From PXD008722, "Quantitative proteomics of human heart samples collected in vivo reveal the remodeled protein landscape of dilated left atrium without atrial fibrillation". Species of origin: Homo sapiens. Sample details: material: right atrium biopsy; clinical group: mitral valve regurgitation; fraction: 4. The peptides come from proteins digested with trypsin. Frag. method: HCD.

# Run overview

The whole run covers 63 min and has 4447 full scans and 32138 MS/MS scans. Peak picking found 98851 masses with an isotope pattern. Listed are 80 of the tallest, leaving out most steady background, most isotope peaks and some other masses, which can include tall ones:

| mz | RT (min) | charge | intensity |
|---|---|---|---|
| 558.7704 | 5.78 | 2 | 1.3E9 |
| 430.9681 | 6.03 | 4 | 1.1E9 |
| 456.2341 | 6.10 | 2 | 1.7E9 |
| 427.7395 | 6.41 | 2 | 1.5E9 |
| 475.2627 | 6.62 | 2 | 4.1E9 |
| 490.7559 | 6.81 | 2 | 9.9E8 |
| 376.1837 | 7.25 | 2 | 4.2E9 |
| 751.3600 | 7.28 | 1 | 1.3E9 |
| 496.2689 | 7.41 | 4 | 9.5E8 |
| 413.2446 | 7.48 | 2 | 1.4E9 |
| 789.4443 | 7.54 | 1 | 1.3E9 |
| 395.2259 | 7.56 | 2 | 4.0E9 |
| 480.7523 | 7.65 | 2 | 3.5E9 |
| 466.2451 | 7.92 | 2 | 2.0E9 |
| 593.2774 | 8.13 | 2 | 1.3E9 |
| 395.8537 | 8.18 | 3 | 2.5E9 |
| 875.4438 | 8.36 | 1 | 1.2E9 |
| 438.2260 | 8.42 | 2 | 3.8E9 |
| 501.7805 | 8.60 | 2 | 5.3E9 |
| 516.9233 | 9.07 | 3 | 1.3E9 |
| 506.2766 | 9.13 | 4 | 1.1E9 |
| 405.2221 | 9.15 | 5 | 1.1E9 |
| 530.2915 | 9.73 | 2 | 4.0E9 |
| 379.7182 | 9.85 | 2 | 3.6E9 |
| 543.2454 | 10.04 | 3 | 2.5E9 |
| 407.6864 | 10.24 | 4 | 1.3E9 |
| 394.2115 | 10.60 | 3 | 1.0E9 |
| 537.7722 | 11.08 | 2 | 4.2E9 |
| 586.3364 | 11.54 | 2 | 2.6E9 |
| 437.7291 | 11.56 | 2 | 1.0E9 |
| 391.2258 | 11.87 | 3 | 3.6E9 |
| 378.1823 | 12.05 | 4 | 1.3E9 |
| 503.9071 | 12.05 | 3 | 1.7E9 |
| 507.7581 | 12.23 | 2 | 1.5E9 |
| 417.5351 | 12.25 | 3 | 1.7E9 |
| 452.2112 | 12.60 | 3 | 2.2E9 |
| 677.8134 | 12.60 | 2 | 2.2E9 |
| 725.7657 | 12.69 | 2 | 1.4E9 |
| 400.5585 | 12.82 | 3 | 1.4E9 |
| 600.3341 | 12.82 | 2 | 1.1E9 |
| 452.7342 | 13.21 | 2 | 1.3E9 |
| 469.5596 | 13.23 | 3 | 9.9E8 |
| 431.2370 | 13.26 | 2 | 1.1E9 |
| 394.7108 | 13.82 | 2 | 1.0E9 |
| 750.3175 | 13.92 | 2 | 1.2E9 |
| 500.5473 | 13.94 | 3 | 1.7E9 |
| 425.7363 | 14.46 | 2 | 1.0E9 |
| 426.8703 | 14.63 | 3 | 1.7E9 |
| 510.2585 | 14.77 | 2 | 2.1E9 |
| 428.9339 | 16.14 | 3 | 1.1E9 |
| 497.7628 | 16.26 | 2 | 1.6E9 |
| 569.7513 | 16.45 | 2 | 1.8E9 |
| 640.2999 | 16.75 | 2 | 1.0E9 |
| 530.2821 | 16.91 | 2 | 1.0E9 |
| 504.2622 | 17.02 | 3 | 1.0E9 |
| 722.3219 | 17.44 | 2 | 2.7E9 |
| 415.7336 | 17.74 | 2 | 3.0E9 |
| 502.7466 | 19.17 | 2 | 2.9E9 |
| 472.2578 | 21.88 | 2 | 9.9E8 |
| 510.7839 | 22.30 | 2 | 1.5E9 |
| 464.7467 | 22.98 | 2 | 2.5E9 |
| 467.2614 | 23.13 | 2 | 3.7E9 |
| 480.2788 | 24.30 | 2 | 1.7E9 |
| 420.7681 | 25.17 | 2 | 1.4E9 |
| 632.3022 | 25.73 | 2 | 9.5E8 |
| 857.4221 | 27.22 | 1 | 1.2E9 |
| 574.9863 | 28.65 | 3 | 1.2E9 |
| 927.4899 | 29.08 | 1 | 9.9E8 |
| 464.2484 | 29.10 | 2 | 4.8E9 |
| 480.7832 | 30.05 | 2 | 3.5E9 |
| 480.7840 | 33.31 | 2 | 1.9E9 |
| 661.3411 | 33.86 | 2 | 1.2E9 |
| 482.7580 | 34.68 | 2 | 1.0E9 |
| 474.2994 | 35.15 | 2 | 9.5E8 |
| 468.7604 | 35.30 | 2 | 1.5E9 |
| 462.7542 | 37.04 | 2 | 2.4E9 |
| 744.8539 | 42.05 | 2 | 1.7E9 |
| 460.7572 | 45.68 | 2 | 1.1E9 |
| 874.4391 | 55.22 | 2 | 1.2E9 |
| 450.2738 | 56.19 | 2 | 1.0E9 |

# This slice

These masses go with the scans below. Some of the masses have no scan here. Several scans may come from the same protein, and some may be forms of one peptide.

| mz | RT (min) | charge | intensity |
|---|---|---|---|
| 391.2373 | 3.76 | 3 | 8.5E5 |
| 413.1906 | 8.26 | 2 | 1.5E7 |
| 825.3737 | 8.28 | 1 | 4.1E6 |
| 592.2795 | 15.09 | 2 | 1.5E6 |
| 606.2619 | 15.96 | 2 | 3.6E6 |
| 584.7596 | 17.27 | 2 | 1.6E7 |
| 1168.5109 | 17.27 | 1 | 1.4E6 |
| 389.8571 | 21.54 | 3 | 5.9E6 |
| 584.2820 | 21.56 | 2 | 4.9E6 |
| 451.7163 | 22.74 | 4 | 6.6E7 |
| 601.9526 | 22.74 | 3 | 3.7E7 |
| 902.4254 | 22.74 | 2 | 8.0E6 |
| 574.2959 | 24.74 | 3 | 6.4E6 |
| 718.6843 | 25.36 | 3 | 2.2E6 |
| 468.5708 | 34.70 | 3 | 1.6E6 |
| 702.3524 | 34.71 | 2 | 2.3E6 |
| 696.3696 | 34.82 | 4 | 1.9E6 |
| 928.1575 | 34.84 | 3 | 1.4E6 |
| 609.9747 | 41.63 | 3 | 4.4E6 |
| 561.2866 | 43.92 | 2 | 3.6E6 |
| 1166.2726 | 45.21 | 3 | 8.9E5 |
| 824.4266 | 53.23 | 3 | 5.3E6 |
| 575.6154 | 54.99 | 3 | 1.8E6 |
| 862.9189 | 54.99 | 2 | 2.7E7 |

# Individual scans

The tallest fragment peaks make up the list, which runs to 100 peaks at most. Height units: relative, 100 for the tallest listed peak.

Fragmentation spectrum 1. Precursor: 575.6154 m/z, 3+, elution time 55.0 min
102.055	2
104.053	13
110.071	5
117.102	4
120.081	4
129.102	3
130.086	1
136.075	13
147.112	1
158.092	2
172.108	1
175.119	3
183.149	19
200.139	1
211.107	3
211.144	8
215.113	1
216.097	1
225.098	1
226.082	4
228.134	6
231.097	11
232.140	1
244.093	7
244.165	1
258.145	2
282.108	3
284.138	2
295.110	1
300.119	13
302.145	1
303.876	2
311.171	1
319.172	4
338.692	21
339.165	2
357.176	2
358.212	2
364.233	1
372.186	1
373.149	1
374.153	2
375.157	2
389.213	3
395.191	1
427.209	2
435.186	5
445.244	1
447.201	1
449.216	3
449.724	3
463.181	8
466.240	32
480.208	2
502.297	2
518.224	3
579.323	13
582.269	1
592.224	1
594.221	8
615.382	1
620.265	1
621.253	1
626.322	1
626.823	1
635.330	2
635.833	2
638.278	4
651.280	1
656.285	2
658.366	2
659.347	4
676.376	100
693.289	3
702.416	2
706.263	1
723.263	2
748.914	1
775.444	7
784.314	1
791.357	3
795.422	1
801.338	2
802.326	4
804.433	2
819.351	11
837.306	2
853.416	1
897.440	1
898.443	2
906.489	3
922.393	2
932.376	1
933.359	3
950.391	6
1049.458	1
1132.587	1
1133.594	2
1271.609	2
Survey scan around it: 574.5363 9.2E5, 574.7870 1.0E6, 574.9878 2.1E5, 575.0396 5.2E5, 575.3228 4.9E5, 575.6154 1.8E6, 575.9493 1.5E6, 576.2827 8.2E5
Peak identities:
175.119  y1 +R
232.140  y2 +G
319.172  y3 +S
466.240  y4 +F
579.323  y5 +I
676.376  y6 +P
338.692  y6(2+)
775.444  y7 +V
906.489  y8 +M
1271.609  y11 +SDY
244.093  b2 +EN
357.176  b3 +L
656.285  b6 +PSD
819.351  b7 +Y
950.391  b8 +M
1049.458  b9 +V
158.092  y1-17
215.113  y2-17
302.145  y3-17
449.216  y4-17
658.366  y6-18
659.347  y6-17
226.082  b2-18
339.165  b3-18
638.278  b6-18
801.338  b7-18
802.326  b7-17
932.376  b8-18
933.359  b8-17
102.055  a1
216.097  a2
791.357  a7
922.393  a8
183.149  internal LP-28
200.139  internal NL-28
211.144  internal LP
228.134  internal NL
282.108  internal PSD-18
295.110  internal YM
300.119  internal PSD
358.212  internal PIF
445.244  internal PIFS
463.181  internal PSDY
594.221  internal PSDYM
693.289  internal PSDYMV
104.053  imm. M
120.081  imm. F
136.075  imm. Y
Top candidate: ENLPSDYMVPIFSGR
Match confidence: 0.99
Runners-up: none close
Source protein: Myomesin-1 (MYOM1, P52179)

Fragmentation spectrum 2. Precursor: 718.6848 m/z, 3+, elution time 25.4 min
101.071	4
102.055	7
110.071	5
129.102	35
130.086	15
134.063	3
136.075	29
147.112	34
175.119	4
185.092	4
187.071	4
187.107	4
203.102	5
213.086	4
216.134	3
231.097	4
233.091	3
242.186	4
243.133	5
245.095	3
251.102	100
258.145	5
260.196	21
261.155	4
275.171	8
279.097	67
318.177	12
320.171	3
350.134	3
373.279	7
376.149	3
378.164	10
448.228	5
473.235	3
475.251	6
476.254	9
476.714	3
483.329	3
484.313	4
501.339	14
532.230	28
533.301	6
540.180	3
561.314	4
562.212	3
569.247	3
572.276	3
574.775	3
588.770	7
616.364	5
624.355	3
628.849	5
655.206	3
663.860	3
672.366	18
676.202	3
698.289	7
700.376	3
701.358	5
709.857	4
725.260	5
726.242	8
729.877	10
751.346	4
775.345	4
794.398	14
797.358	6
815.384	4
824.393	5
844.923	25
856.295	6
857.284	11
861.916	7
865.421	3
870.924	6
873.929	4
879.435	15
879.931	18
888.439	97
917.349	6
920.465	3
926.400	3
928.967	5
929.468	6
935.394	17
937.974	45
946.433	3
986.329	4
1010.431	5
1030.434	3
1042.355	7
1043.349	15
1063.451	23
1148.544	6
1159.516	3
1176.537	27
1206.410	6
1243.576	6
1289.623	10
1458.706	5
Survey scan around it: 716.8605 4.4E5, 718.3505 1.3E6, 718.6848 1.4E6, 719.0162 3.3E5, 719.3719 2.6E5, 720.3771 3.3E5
Peak identities:
147.112  y1 +K
261.155  y2 +N
318.177  y3 +G
533.301  y5 +SK
628.849  y11(2+)
672.366  y12(2+) +S
729.877  y13(2+) +D
794.398  y14(2+) +E
844.923  y15(2+) +T
888.439  y16(2+) +S
937.974  y17(2+) +V
279.097  b2 +DY
378.164  b3 +V
129.102  y1-18
130.086  y1-17
879.435  y16-18(2+)
879.931  y16-17(2+)
928.967  y17-18(2+)
929.468  y17-17(2+)
251.102  a2
185.092  internal SP
187.107  internal VS
203.102  internal TE-28
213.086  internal TE-18
216.134  internal SK
231.097  internal TE
243.133  internal LE
102.055  imm. E
136.075  imm. Y
Top candidate: DYVSTEDSPRLEVESKGNK via the M+1 peak
Match confidence: 0.99
Runners-up: none close
Source protein: Myomesin-1 (MYOM1, P52179)

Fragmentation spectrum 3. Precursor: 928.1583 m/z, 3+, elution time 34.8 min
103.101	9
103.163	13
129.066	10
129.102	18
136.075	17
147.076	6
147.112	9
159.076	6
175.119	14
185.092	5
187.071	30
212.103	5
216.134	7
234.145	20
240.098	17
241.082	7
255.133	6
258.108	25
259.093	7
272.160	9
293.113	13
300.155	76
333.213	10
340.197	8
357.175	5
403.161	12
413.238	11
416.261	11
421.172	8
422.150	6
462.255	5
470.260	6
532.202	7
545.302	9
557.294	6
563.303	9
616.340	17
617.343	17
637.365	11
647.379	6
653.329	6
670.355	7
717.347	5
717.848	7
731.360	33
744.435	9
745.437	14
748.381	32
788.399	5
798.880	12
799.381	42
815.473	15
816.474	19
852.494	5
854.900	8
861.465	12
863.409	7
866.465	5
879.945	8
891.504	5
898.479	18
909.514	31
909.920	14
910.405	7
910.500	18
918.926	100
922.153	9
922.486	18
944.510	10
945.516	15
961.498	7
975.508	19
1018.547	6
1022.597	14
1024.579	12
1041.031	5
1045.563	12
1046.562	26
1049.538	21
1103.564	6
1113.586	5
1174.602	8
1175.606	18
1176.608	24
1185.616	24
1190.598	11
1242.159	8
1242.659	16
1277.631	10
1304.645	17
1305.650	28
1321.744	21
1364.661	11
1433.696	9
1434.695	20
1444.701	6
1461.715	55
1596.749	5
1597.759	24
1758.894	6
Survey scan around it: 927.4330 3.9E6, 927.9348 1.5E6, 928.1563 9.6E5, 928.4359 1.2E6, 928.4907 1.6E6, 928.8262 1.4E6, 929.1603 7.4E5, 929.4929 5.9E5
Peak identities:
147.112  y1 +K
234.145  y2 +S
333.213  y3 +V
462.255  y4 +E
563.303  y5 +T
748.381  y7 +GQ
861.465  y8 +L
975.508  y9 +N
1103.564  y10 +Q
1190.598  y11 +S
1277.631  y12 +S
1364.661  y13 +S
1461.715  y14 +P
731.360  y14(2+)
1758.894  y17 +PSL
879.945  y17(2+)
1049.538  y20(2+) +PNK
1113.586  y21(2+) +K
1185.616  y23(2+) +GS
1242.159  y24(2+) +L
187.071  b2 +DA
300.155  b3 +L
413.238  b4 +L
470.260  b5 +G
557.294  b6 +S
1024.579  b10
1321.744  b13 +PSL
961.498  b19(2+)
1046.562  b21(2+) +LG
129.102  y1-18
216.134  y2-18
1444.701  y14-17
1041.031  y20-17(2+)
1176.608  y23-18(2+)
159.076  a2
272.160  a3
922.153  prec-18(3+)
922.486  prec-17(3+)
185.092  internal PS
212.103  internal PN
340.197  internal KPN
637.365  internal PNKPSL
1242.659  y24(2+) 13C
Top candidate: DALLGSKPNKPSLPSSSQNLGQTEVSK
Match confidence: 0.99
Runners-up: none close
Source protein: Myomesin-1 (MYOM1, P52179)
Probable second peptide in the scan: EQYEEETEAKAELQR (2+, m/z 926.93): y1 175.119, b2 258.108, y3 416.261, b3 421.172, y4 545.302, y5 616.340, y6 744.435, y7 815.473, y8 944.510, y9 1045.563, y10 1174.602

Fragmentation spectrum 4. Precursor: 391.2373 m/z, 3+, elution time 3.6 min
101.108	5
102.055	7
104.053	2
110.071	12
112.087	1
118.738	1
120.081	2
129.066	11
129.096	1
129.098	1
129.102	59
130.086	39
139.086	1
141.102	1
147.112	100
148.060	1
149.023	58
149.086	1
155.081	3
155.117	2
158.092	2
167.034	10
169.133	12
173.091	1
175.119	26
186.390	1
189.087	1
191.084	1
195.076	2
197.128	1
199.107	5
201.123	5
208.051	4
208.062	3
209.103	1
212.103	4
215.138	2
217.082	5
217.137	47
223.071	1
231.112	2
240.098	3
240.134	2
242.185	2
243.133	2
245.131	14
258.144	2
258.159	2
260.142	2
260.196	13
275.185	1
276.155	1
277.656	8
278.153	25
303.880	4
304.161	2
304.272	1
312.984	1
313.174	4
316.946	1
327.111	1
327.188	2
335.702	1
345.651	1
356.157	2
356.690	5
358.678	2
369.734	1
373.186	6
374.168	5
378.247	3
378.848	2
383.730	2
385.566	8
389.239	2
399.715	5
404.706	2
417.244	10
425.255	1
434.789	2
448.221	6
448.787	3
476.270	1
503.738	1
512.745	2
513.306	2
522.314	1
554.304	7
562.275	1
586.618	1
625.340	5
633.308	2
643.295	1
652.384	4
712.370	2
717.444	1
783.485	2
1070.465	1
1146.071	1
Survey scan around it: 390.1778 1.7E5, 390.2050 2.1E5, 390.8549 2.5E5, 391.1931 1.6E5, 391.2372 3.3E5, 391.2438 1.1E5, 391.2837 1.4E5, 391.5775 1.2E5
Peak identities: -
Top candidate: no confident match

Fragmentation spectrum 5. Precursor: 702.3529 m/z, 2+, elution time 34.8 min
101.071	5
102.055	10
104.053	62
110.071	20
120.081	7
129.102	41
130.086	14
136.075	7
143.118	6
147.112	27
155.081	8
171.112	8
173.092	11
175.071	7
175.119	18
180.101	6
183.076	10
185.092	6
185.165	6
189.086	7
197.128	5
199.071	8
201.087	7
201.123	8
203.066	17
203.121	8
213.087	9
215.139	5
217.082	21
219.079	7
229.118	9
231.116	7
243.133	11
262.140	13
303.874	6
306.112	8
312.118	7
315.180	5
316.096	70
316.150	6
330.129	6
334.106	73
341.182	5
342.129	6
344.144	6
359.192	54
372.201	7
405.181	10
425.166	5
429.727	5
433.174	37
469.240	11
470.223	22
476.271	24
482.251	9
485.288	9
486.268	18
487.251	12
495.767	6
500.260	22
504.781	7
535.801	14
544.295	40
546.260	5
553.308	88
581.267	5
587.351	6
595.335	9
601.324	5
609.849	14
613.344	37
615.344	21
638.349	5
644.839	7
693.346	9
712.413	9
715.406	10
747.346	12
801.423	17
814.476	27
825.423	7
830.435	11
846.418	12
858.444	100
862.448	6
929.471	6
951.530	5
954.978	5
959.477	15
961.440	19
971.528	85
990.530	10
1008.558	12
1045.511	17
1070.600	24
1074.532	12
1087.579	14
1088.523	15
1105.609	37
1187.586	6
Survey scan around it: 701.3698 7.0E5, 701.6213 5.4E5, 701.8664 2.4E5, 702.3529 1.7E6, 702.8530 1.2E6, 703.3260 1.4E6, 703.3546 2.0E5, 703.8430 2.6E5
Peak identities:
147.112  y1 +K
262.140  y2 +D
359.192  y3 +P
487.251  y4 +Q
615.344  y5 +K
801.423  y6 +W
858.444  y7 +G
429.727  y7(2+)
971.528  y8 +L
486.268  y8(2+)
1070.600  y9 +V
535.801  y9(2+)
601.324  y10(2+) +M
644.839  y11(2+) +S
203.066  b2 +DS
334.106  b3 +M
433.174  b4 +V
546.260  b5 +L
1045.511  b9
129.102  y1-18
130.086  y1-17
341.182  y3-18
469.240  y4-18
470.223  y4-17
316.096  b3-18
175.071  a2
306.112  a3
405.181  a4
693.346  prec-18(2+)
143.118  internal LG-28
171.112  internal LG
185.092  internal PD-28
203.121  internal MV-28
213.087  internal PD
219.079  internal SM
231.116  internal MV
315.180  internal WK
372.201  internal GWK
485.288  internal LGWK
500.260  internal GWKQ
101.071  imm. Q
104.053  imm. M
Top candidate: DSMVLGWKQPDK
Match confidence: 0.99
Runners-up: none close
Source protein: Myomesin-1 (MYOM1, P52179)

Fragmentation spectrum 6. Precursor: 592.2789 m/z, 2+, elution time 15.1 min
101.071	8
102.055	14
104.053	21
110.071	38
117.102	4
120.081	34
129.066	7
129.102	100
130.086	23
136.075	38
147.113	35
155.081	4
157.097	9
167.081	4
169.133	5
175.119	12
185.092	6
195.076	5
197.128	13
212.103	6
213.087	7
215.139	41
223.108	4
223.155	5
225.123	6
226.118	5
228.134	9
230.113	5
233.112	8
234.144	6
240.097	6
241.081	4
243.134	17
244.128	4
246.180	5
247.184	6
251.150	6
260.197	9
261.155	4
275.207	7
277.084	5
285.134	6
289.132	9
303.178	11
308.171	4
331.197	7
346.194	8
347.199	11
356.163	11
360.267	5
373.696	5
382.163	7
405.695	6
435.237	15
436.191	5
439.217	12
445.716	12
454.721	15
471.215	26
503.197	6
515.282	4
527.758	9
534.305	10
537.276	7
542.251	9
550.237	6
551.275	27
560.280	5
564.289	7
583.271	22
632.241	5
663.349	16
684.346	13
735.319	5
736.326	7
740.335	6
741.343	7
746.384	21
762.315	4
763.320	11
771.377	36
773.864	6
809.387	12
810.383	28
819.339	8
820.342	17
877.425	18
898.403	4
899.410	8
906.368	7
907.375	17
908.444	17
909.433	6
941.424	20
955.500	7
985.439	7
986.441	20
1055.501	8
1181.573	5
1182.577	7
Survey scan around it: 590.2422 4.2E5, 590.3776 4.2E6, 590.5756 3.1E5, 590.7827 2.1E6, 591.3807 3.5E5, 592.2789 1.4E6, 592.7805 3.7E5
Peak identities:
147.113  y1 +K
275.207  y2 +K
435.237  y3 +C[+57.0215]
534.305  y4 +V
663.349  y5 +E
810.383  y6 +M[+15.9949]
405.695  y6(2+)
941.424  y7 +M
471.215  y7(2+)
527.758  y8(2+) +L
243.134  b2 +EL
129.102  y1-18
130.086  y1-17
746.384  y6-64
373.696  y6-64(2+)
877.425  y7-64
439.217  y7-64(2+)
225.123  b2-18
356.163  b3-18
503.197  b4-18
632.241  b5-18
102.055  a1
215.139  a2
560.280  prec-64(2+)
583.271  prec-18(2+)
104.053  imm. M
Top candidate: ELMM[+15.9949]EVC[+57.0215]KK
Match confidence: 0.99
Runners-up: none close
Source protein: Myomesin-1 (MYOM1, P52179)

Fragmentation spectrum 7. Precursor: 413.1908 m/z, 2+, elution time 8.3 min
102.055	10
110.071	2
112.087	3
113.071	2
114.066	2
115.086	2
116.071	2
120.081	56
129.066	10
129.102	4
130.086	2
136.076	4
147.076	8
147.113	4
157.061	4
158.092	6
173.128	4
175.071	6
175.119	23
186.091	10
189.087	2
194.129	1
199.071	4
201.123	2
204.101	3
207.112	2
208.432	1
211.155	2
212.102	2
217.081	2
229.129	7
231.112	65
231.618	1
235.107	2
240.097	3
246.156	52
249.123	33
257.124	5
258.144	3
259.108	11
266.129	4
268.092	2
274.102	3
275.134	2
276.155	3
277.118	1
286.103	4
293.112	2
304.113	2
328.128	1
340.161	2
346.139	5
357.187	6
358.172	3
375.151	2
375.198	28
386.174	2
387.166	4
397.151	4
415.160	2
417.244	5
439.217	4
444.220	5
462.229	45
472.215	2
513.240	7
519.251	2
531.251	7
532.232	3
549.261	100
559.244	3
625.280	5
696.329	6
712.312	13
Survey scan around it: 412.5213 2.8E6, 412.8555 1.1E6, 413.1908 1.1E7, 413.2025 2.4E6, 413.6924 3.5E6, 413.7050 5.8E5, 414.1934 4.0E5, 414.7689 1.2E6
Peak identities:
175.119  y1 +R
246.156  y2 +A
375.198  y3 +E
462.229  y4 +S
231.618  y4(2+)
549.261  y5 +S
275.134  y5(2+)
696.329  y6 +F
277.118  b2 +EF
158.092  y1-17
229.129  y2-17
357.187  y3-18
358.172  y3-17
444.220  y4-18
531.251  y5-18
532.232  y5-17
266.129  y5-18(2+)
259.108  b2-18
346.139  b3-18
102.055  a1
249.123  a2
147.076  internal SS-28
157.061  internal SS-18
175.071  internal SS
189.087  internal SE-28
199.071  internal SE-18
207.112  internal FS-28
217.081  internal SE
235.107  internal FS
286.103  internal SSE-18
304.113  internal SSE
375.151  internal SSEA
112.087  imm. R-17
120.081  imm. F
Top candidate: EFSSEAR
Match confidence: 0.99
Runners-up: none close
Source protein: Heat shock protein 75 kDa, mitochondrial (TRAP1, Q12931)

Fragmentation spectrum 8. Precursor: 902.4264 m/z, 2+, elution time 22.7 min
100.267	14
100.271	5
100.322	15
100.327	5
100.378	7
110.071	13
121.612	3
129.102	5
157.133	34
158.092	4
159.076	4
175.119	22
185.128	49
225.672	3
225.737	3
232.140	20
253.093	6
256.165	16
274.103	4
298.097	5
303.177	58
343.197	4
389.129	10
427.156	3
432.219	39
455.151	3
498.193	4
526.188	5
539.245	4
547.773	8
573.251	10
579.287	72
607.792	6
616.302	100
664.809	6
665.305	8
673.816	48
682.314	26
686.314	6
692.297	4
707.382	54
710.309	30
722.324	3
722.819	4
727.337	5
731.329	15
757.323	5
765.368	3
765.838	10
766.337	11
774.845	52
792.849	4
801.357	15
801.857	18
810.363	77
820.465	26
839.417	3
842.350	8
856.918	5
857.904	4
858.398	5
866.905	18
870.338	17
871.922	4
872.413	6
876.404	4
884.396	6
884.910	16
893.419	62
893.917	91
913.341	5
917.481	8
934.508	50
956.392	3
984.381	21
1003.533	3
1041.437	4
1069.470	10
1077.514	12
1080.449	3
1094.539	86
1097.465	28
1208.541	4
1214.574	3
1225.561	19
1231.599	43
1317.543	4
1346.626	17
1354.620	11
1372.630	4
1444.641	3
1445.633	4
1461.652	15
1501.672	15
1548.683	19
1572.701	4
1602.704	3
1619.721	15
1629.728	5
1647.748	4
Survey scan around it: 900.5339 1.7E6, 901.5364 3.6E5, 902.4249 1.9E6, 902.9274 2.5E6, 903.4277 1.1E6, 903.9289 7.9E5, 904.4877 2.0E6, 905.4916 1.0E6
Peak identities:
175.119  y1 +R
232.140  y2 +G
303.177  y3 +A
432.219  y4 +E
579.287  y5 +F
707.382  y6 +K
820.465  y7 +L
934.508  y8 +N
1094.539  y9 +C[+57.0215]
547.773  y9(2+)
1231.599  y10 +H
616.302  y10(2+)
1346.626  y11 +D
673.816  y11(2+)
1461.652  y12 +D
731.329  y12(2+)
1548.683  y13 +S
774.845  y13(2+)
1619.721  y14 +A
810.363  y14(2+)
866.905  y15(2+) +L
185.128  b2 +AL
256.165  b3 +A
343.197  b4 +S
573.251  b6 +DD
710.309  b7 +H
870.338  b8 +C[+57.0215]
984.381  b9 +N
1097.465  b10 +L
1225.561  b11 +K
1372.630  b12 +F
1501.672  b13 +E
1572.701  b14 +A
1629.728  b15 +G
158.092  y1-17
917.481  y8-17
1077.514  y9-17
1214.574  y10-17
607.792  y10-17(2+)
664.809  y11-18(2+)
665.305  y11-17(2+)
722.324  y12-18(2+)
722.819  y12-17(2+)
765.838  y13-18(2+)
766.337  y13-17(2+)
1602.704  y14-17
801.357  y14-18(2+)
801.857  y14-17(2+)
857.904  y15-18(2+)
858.398  y15-17(2+)
692.297  b7-18
1080.449  b10-17
1208.541  b11-17
1354.620  b12-18
157.133  a2
682.314  a7
842.350  a8
956.392  a9
1069.470  a10
893.419  prec-18(2+)
893.917  prec-17(2+)
159.076  internal AS
253.093  internal DH
274.103  internal ASD
298.097  internal HC[+57.0215]
389.129  internal ASDD
455.151  internal SDDH
110.071  imm. H
Top candidate: ALASDDHC[+57.0215]NLKFEAGR
Match confidence: 0.99
Runners-up: none close
Source protein: Myomesin-1 (MYOM1, P52179)

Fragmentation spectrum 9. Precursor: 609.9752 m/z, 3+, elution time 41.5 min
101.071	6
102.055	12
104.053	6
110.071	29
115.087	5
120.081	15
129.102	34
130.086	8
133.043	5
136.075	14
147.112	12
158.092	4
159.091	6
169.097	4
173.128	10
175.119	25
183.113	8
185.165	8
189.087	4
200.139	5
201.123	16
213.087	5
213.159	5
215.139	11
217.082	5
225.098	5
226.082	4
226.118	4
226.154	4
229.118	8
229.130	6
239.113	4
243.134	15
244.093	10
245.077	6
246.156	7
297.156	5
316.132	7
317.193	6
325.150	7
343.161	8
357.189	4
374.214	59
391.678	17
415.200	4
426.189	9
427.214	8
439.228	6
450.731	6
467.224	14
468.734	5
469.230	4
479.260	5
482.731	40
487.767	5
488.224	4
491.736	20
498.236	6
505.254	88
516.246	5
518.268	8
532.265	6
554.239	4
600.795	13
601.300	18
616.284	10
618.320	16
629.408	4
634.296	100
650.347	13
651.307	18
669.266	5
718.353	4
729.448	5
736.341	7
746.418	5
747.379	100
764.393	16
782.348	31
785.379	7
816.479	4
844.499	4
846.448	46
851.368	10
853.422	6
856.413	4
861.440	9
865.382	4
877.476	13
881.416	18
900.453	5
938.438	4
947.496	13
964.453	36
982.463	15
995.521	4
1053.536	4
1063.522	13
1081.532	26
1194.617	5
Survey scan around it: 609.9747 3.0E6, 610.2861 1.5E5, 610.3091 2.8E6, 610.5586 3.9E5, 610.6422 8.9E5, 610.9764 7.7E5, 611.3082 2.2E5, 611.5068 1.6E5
Peak identities:
175.119  y1 +R
246.156  y2 +A
317.193  y3 +A
374.214  y4 +G
505.254  y5 +M
634.296  y6 +E
747.379  y7 +L
846.448  y8 +V
947.496  y9 +T
229.118  b2 +LD
467.224  b4 +TH
782.348  b7 +PAM[+15.9949]
391.678  b7(2+)
881.416  b8 +V
982.463  b9 +T
491.736  b9(2+)
1081.532  b10 +V
1194.617  b11 +L
158.092  y1-17
229.130  y2-17
357.189  y4-17
488.224  y5-17
616.284  y6-18
718.353  b7-64
964.453  b9-18
482.731  b9-18(2+)
1063.522  b10-18
532.265  b10-18(2+)
201.123  a2
439.228  a4
853.422  a8
1053.536  a10
169.097  internal PA
185.165  internal VL-28
189.087  internal DT-28
213.159  internal VL
215.139  internal LE-28
217.082  internal DT
239.113  internal TH
243.134  internal LE
316.132  internal PAM[+15.9949]
415.200  internal PAM[+15.9949]V
516.246  internal PAM[+15.9949]VT
102.055  imm. E
104.053  imm. M
110.071  imm. H
Top candidate: LDTHPAM[+15.9949]VTVLEMGAAR
Match confidence: 0.98
Runners-up: none close
Source protein: Heat shock protein 75 kDa, mitochondrial (TRAP1, Q12931)

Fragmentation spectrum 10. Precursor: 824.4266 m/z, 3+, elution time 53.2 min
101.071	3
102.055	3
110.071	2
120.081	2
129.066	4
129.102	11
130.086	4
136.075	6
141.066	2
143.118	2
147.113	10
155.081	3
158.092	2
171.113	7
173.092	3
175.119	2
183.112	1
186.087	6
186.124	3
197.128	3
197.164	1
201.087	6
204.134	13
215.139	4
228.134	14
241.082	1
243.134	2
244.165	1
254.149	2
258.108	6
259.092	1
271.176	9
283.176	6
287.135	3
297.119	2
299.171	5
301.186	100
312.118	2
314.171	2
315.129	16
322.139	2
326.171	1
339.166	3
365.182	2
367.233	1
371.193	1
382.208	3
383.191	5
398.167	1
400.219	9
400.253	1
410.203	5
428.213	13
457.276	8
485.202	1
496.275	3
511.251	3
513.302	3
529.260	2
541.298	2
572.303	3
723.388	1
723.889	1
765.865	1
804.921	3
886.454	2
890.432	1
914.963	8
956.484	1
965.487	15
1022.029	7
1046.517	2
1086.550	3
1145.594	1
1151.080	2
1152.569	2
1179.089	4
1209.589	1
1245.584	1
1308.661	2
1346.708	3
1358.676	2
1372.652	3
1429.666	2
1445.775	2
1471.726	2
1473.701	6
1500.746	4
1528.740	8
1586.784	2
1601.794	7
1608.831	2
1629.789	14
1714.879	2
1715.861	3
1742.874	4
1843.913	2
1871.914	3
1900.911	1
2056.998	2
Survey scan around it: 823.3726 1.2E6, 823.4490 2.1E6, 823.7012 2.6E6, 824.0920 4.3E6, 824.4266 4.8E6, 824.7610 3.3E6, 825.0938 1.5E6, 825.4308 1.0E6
Peak identities:
147.113  y1 +K
204.134  y2 +G
301.186  y3 +P
400.253  y4 +V
457.276  y5 +G
572.303  y6 +D
1346.708  y12
1445.775  y13 +V
723.388  y13(2+)
1608.831  y14 +Y
804.921  y14(2+)
886.454  y15(2+) +Y
914.963  y16(2+) +G
965.487  y17(2+) +T
1022.029  y18(2+) +I
1086.550  y19(2+) +E
1179.089  y22(2+) +GGA
171.113  b2 +IG
228.134  b3 +G
299.171  b4 +A
428.213  b5 +E
541.298  b6 +I
129.102  y1-18
130.086  y1-17
186.124  y2-18
283.176  y3-18
956.484  y17-18(2+)
410.203  b5-18
143.118  a2
271.176  a4
400.219  a5
513.302  a6
101.071  internal GA-28
129.066  internal GA
155.081  internal PG
173.092  internal AE-28
186.087  internal GGA
197.128  internal VP
201.087  internal AE
215.139  internal IT
243.134  internal EI
254.149  internal GVP
258.108  internal GAE
314.171  internal AEI
315.129  internal GGAE
322.139  internal TGY
371.193  internal GAEI
485.202  internal TGYY
102.055  imm. E
136.075  imm. Y
723.889  y13(2+) 13C
Top candidate: IGGAEITGYYVNYREVIDGVPGK via the M+1 peak
Match confidence: 0.99
Runners-up: none close
Source protein: Myomesin-1 (MYOM1, P52179)

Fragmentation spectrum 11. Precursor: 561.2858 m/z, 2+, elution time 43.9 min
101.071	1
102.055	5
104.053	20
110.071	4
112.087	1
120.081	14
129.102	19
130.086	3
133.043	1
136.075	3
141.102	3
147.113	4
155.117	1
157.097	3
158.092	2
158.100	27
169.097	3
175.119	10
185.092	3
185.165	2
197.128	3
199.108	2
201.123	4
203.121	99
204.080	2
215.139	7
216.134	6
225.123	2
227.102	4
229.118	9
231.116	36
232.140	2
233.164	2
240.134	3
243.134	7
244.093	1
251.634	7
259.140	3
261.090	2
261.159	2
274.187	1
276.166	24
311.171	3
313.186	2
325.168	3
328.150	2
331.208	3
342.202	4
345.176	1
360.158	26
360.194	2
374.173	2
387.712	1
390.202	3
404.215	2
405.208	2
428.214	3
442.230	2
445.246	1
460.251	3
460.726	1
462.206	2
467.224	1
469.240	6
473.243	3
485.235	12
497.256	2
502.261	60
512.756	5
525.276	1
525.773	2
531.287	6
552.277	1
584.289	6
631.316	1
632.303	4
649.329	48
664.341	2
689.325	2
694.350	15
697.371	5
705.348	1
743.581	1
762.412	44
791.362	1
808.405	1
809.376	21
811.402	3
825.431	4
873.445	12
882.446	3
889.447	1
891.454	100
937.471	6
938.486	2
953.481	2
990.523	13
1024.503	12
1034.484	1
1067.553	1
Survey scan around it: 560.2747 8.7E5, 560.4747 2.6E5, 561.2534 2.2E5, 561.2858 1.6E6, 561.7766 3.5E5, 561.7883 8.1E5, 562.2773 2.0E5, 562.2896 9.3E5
Peak identities:
175.119  y1 +R
276.166  y2 +T
405.208  y3 +E
502.261  y4 +P
251.634  y4(2+)
649.329  y5 +F
325.168  y5(2+)
762.412  y6 +L
891.454  y7 +E
990.523  y8 +V
231.116  b2 +MV
360.158  b3 +E
473.243  b4 +L
158.092  y1-17
259.140  y2-17
485.235  y4-17
631.316  y5-18
632.303  y5-17
873.445  y7-18
203.121  a2
445.246  a4
552.277  prec-18(2+)
199.108  internal PE-28
201.123  internal VE-28
215.139  internal EL-28
225.123  internal EL-18
227.102  internal PE
229.118  internal VE
233.164  internal LF-28
243.134  internal EL
261.159  internal LF
328.150  internal PET
342.202  internal VEL
374.173  internal FPE
390.202  internal ELF
102.055  imm. E
104.053  imm. M
112.087  imm. R-17
120.081  imm. F
Top candidate: MVELFPETR
Match confidence: 0.99
Runners-up: none close
Source protein: F-box only protein 40 (FBXO40, Q9UH90)

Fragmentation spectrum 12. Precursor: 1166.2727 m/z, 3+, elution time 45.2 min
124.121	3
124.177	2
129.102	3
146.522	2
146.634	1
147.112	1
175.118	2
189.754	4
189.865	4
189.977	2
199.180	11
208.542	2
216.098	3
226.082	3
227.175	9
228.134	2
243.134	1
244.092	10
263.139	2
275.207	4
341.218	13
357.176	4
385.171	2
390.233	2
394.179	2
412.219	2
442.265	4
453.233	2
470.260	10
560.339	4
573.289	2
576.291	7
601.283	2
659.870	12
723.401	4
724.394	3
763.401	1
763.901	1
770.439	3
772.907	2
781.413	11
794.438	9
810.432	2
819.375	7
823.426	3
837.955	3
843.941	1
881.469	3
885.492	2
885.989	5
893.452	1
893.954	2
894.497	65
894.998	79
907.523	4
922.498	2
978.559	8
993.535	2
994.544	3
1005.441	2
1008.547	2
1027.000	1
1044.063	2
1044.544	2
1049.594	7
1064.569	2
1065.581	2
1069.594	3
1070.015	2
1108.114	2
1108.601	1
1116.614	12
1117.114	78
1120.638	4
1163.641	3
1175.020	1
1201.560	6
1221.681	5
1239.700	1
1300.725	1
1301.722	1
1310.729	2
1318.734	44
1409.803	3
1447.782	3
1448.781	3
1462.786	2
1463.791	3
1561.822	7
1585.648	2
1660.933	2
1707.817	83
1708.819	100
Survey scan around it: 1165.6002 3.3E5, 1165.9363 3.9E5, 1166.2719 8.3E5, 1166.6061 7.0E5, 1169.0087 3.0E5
Peak identities: -
Top candidate: not identified

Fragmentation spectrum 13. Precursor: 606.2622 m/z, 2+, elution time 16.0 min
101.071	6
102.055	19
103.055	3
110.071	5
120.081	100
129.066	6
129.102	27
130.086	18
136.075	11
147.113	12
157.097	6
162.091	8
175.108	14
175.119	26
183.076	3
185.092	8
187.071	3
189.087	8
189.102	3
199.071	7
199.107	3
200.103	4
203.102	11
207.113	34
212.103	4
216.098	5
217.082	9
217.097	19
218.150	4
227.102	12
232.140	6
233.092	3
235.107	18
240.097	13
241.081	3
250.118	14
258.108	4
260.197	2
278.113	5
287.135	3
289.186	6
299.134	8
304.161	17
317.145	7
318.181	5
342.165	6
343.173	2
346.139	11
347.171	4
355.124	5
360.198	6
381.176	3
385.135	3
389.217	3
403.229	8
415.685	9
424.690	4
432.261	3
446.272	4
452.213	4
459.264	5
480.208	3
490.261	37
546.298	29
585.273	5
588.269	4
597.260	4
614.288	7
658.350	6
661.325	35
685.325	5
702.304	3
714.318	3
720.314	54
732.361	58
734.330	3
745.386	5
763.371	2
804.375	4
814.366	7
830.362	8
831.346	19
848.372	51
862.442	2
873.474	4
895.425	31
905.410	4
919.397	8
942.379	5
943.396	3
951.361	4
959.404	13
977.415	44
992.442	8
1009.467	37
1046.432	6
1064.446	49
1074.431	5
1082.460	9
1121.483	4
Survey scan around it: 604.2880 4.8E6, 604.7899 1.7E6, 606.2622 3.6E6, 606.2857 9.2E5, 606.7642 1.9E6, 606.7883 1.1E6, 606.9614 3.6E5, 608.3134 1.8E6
Peak identities:
175.119  y1 +R
304.161  y2 +E
403.229  y3 +V
490.261  y4 +S
720.314  y6 +DD
848.372  y7 +Q
424.690  y7(2+)
977.415  y8 +E
1064.446  y9 +S
235.107  b2 +FS
287.135  y2-17
702.304  y6-18
830.362  y7-18
831.346  y7-17
415.685  y7-18(2+)
959.404  y8-18
480.208  y8-18(2+)
1046.432  y9-18
217.097  b2-18
346.139  b3-18
207.113  a2
597.260  prec-18(2+)
189.087  internal SE-28
199.071  internal SE-18
217.082  internal SE
240.097  internal EQ-18
258.108  internal EQ
101.071  imm. Q
102.055  imm. E
120.081  imm. F
Top candidate: FSEQDDSVER
Match confidence: 0.99
Runners-up: none close
Source protein: LIM domain only protein 7 (LMO7, Q8WWI1)

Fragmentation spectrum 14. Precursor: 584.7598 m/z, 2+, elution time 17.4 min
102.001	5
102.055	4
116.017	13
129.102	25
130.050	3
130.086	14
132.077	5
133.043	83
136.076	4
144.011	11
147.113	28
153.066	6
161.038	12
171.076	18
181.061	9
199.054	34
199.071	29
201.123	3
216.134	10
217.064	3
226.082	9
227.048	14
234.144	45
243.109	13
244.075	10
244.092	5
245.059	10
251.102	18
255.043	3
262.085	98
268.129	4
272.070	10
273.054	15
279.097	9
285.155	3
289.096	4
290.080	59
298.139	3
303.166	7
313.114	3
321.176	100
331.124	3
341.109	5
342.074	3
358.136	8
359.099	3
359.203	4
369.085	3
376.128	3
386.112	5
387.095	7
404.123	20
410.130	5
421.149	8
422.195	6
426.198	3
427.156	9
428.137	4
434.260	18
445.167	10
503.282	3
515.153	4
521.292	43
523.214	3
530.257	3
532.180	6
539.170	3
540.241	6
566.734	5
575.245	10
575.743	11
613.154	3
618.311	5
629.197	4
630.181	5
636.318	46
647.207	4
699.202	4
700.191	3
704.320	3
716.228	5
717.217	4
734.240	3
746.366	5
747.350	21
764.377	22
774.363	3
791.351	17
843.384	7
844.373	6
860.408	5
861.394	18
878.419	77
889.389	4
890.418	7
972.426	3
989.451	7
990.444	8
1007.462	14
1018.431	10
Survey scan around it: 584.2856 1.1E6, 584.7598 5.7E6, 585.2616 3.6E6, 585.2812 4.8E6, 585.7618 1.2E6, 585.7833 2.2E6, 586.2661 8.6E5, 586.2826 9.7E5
Peak identities:
359.203  y3 +SPR
704.320  y6 +TED
791.351  y7 +S
890.418  y8 +V
279.097  b2 +DY
251.102  a2
102.055  imm. E
136.076  imm. Y
Top candidate: DYVSTEDSPR
Match confidence: 0.90
Runners-up: none close
Source protein: Myomesin-1 (MYOM1, P52179)

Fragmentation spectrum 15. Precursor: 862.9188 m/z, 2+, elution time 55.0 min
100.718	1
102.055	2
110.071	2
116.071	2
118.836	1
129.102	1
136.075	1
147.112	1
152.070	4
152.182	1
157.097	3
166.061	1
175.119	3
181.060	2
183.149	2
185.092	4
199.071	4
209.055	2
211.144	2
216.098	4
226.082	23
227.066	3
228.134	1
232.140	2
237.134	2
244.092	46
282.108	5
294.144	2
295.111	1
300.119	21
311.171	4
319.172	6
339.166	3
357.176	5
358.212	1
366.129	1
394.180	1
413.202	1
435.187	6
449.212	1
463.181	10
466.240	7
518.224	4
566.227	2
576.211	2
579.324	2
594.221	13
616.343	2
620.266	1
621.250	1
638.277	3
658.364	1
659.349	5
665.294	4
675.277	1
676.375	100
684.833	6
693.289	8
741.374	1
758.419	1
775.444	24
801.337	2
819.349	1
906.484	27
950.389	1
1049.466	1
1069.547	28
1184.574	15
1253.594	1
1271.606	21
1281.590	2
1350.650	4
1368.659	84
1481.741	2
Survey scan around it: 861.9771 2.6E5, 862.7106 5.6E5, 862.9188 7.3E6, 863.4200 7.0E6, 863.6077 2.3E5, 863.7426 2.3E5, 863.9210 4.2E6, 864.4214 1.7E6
Same neutral mass as scan 1, in a different charge state and at about the same time. The peaks in common include scan 1's y2, y3, y4, y5, y6, y7, y8 and y11.
Peak identities:
175.119  y1 +R
232.140  y2 +G
319.172  y3 +S
466.240  y4 +F
579.324  y5 +I
676.375  y6 +P
775.444  y7 +V
906.484  y8 +M
1069.547  y9 +Y
1184.574  y10 +D
1271.606  y11 +S
1368.659  y12 +P
684.833  y12(2+)
1481.741  y13 +L
741.374  y13(2+)
244.092  b2 +EN
357.176  b3 +L
819.349  b7
950.389  b8 +M
1049.466  b9 +V
449.212  y4-17
658.364  y6-18
659.349  y6-17
758.419  y7-17
1253.594  y11-18
1350.650  y12-18
226.082  b2-18
227.066  b2-17
339.166  b3-18
638.277  b6-18
801.337  b7-18
102.055  a1
216.098  a2
157.097  internal PS-28
183.149  internal LP-28
185.092  internal PS
211.144  internal LP
228.134  internal NL
282.108  internal PSD-18
295.111  internal YM
300.119  internal PSD
358.212  internal PIF
366.129  internal SDY
394.180  internal YMV
413.202  internal LPSD
463.181  internal PSDY
594.221  internal PSDYM
693.289  internal PSDYMV
136.075  imm. Y
Top candidate: ENLPSDYMVPIFSGR
Match confidence: 0.99
Runners-up: none close
Source protein: Myomesin-1 (MYOM1, P52179)

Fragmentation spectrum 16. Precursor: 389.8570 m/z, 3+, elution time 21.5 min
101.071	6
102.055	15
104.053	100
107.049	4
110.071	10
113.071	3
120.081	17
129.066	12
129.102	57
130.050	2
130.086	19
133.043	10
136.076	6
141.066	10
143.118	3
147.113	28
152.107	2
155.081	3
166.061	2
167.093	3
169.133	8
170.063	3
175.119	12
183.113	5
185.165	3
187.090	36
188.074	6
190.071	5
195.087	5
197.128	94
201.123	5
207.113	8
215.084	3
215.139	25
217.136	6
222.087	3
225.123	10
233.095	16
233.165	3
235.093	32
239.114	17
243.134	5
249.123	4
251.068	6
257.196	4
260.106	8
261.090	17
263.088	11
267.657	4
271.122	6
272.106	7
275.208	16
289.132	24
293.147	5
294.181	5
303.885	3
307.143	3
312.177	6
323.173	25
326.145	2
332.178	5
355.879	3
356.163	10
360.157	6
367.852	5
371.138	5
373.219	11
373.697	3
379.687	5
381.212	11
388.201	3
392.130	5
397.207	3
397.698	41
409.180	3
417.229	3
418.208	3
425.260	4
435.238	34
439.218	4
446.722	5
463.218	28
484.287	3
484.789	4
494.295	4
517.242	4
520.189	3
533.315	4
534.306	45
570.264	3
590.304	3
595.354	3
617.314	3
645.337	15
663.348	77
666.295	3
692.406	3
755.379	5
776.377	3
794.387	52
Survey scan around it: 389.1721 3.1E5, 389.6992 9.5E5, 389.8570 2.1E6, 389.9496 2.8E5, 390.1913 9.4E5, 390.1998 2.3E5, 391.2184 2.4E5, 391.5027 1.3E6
Relative to scan 6, the neutral mass is about 15.99 Da lighter. Shared peaks include that scan's b2, y1, y2, y3, y4 and y5. Shifted by that mass, divided by the ion's charge: that scan's y6 to 794.387, y6(2+) to 397.698, y7(2+) to 463.218.
Peak identities:
147.113  y1 +K
275.208  y2 +K
435.238  y3 +C[+57.0215]
534.306  y4 +V
267.657  y4(2+)
663.348  y5 +E
332.178  y5(2+)
794.387  y6 +M
397.698  y6(2+)
463.218  y7(2+) +M
243.134  b2 +EL
129.102  y1-18
130.086  y1-17
257.196  y2-18
417.229  y3-18
418.208  y3-17
645.337  y5-18
323.173  y5-18(2+)
776.377  y6-18
225.123  b2-18
356.163  b3-18
102.055  a1
215.139  a2
233.095  internal ME-28
235.093  internal MM-28
260.106  internal VC[+57.0215]
261.090  internal ME
263.088  internal MM
289.132  internal C[+57.0215]K
360.157  internal MEV
388.201  internal VC[+57.0215]K
392.130  internal MME
517.242  internal EVC[+57.0215]K
520.189  internal MEVC[+57.0215]
104.053  imm. M
133.043  imm. C(cam)
Top candidate: ELMMEVC[+57.0215]KK
Match confidence: 0.99
Runners-up: none close
Source protein: Myomesin-1 (MYOM1, P52179)

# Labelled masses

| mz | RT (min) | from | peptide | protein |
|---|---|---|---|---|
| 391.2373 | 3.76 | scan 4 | unlabelled | - |
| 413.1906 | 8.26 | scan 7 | EFSSEAR | TRAP1 |
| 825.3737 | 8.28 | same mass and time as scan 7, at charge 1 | EFSSEAR | TRAP1 |
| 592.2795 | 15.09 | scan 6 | ELMM[+15.9949]EVC[+57.0215]KK | MYOM1 |
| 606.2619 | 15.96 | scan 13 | FSEQDDSVER | LMO7 |
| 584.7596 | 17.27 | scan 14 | DYVSTEDSPR | MYOM1 |
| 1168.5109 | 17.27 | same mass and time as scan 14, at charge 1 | DYVSTEDSPR | MYOM1 |
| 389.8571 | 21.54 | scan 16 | ELMMEVC[+57.0215]KK | MYOM1 |
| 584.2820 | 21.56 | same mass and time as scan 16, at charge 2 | ELMMEVC[+57.0215]KK | MYOM1 |
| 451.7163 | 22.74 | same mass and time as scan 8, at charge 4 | ALASDDHC[+57.0215]NLKFEAGR | MYOM1 |
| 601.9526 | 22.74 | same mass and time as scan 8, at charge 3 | ALASDDHC[+57.0215]NLKFEAGR | MYOM1 |
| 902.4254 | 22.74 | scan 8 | ALASDDHC[+57.0215]NLKFEAGR | MYOM1 |
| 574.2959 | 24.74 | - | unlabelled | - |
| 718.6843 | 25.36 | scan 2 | DYVSTEDSPRLEVESKGNK via the M+1 peak | MYOM1 |
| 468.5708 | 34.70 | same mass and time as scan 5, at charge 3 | DSMVLGWKQPDK | MYOM1 |
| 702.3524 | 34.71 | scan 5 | DSMVLGWKQPDK | MYOM1 |
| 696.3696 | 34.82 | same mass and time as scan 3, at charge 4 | DALLGSKPNKPSLPSSSQNLGQTEVSK | MYOM1 |
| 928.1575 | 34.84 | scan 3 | DALLGSKPNKPSLPSSSQNLGQTEVSK | MYOM1 |
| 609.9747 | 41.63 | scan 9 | LDTHPAM[+15.9949]VTVLEMGAAR | TRAP1 |
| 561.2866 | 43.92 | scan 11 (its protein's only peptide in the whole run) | MVELFPETR | FBXO40 (rests on one peptide) |
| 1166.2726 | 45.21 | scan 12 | unlabelled | - |
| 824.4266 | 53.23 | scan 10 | IGGAEITGYYVNYREVIDGVPGK via the M+1 peak | MYOM1 |
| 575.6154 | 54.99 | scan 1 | ENLPSDYMVPIFSGR | MYOM1 |
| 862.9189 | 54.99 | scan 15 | ENLPSDYMVPIFSGR | MYOM1 |

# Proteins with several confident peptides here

- Scans 1, 2, 3, 5, 6, 8, 10, 14, 15 and 16: 8 peptides of Myomesin-1 (MYOM1, P52179). These scans cover residues 130-144, 872-898, 948-982, 1174-1192, 1450-1458 and 1612-1627 of its 1685 residues.
- Scans 7 and 9: 2 peptides of Heat shock protein 75 kDa, mitochondrial (TRAP1, Q12931). These scans cover residues 263-269 and 603-619 of its 704 residues.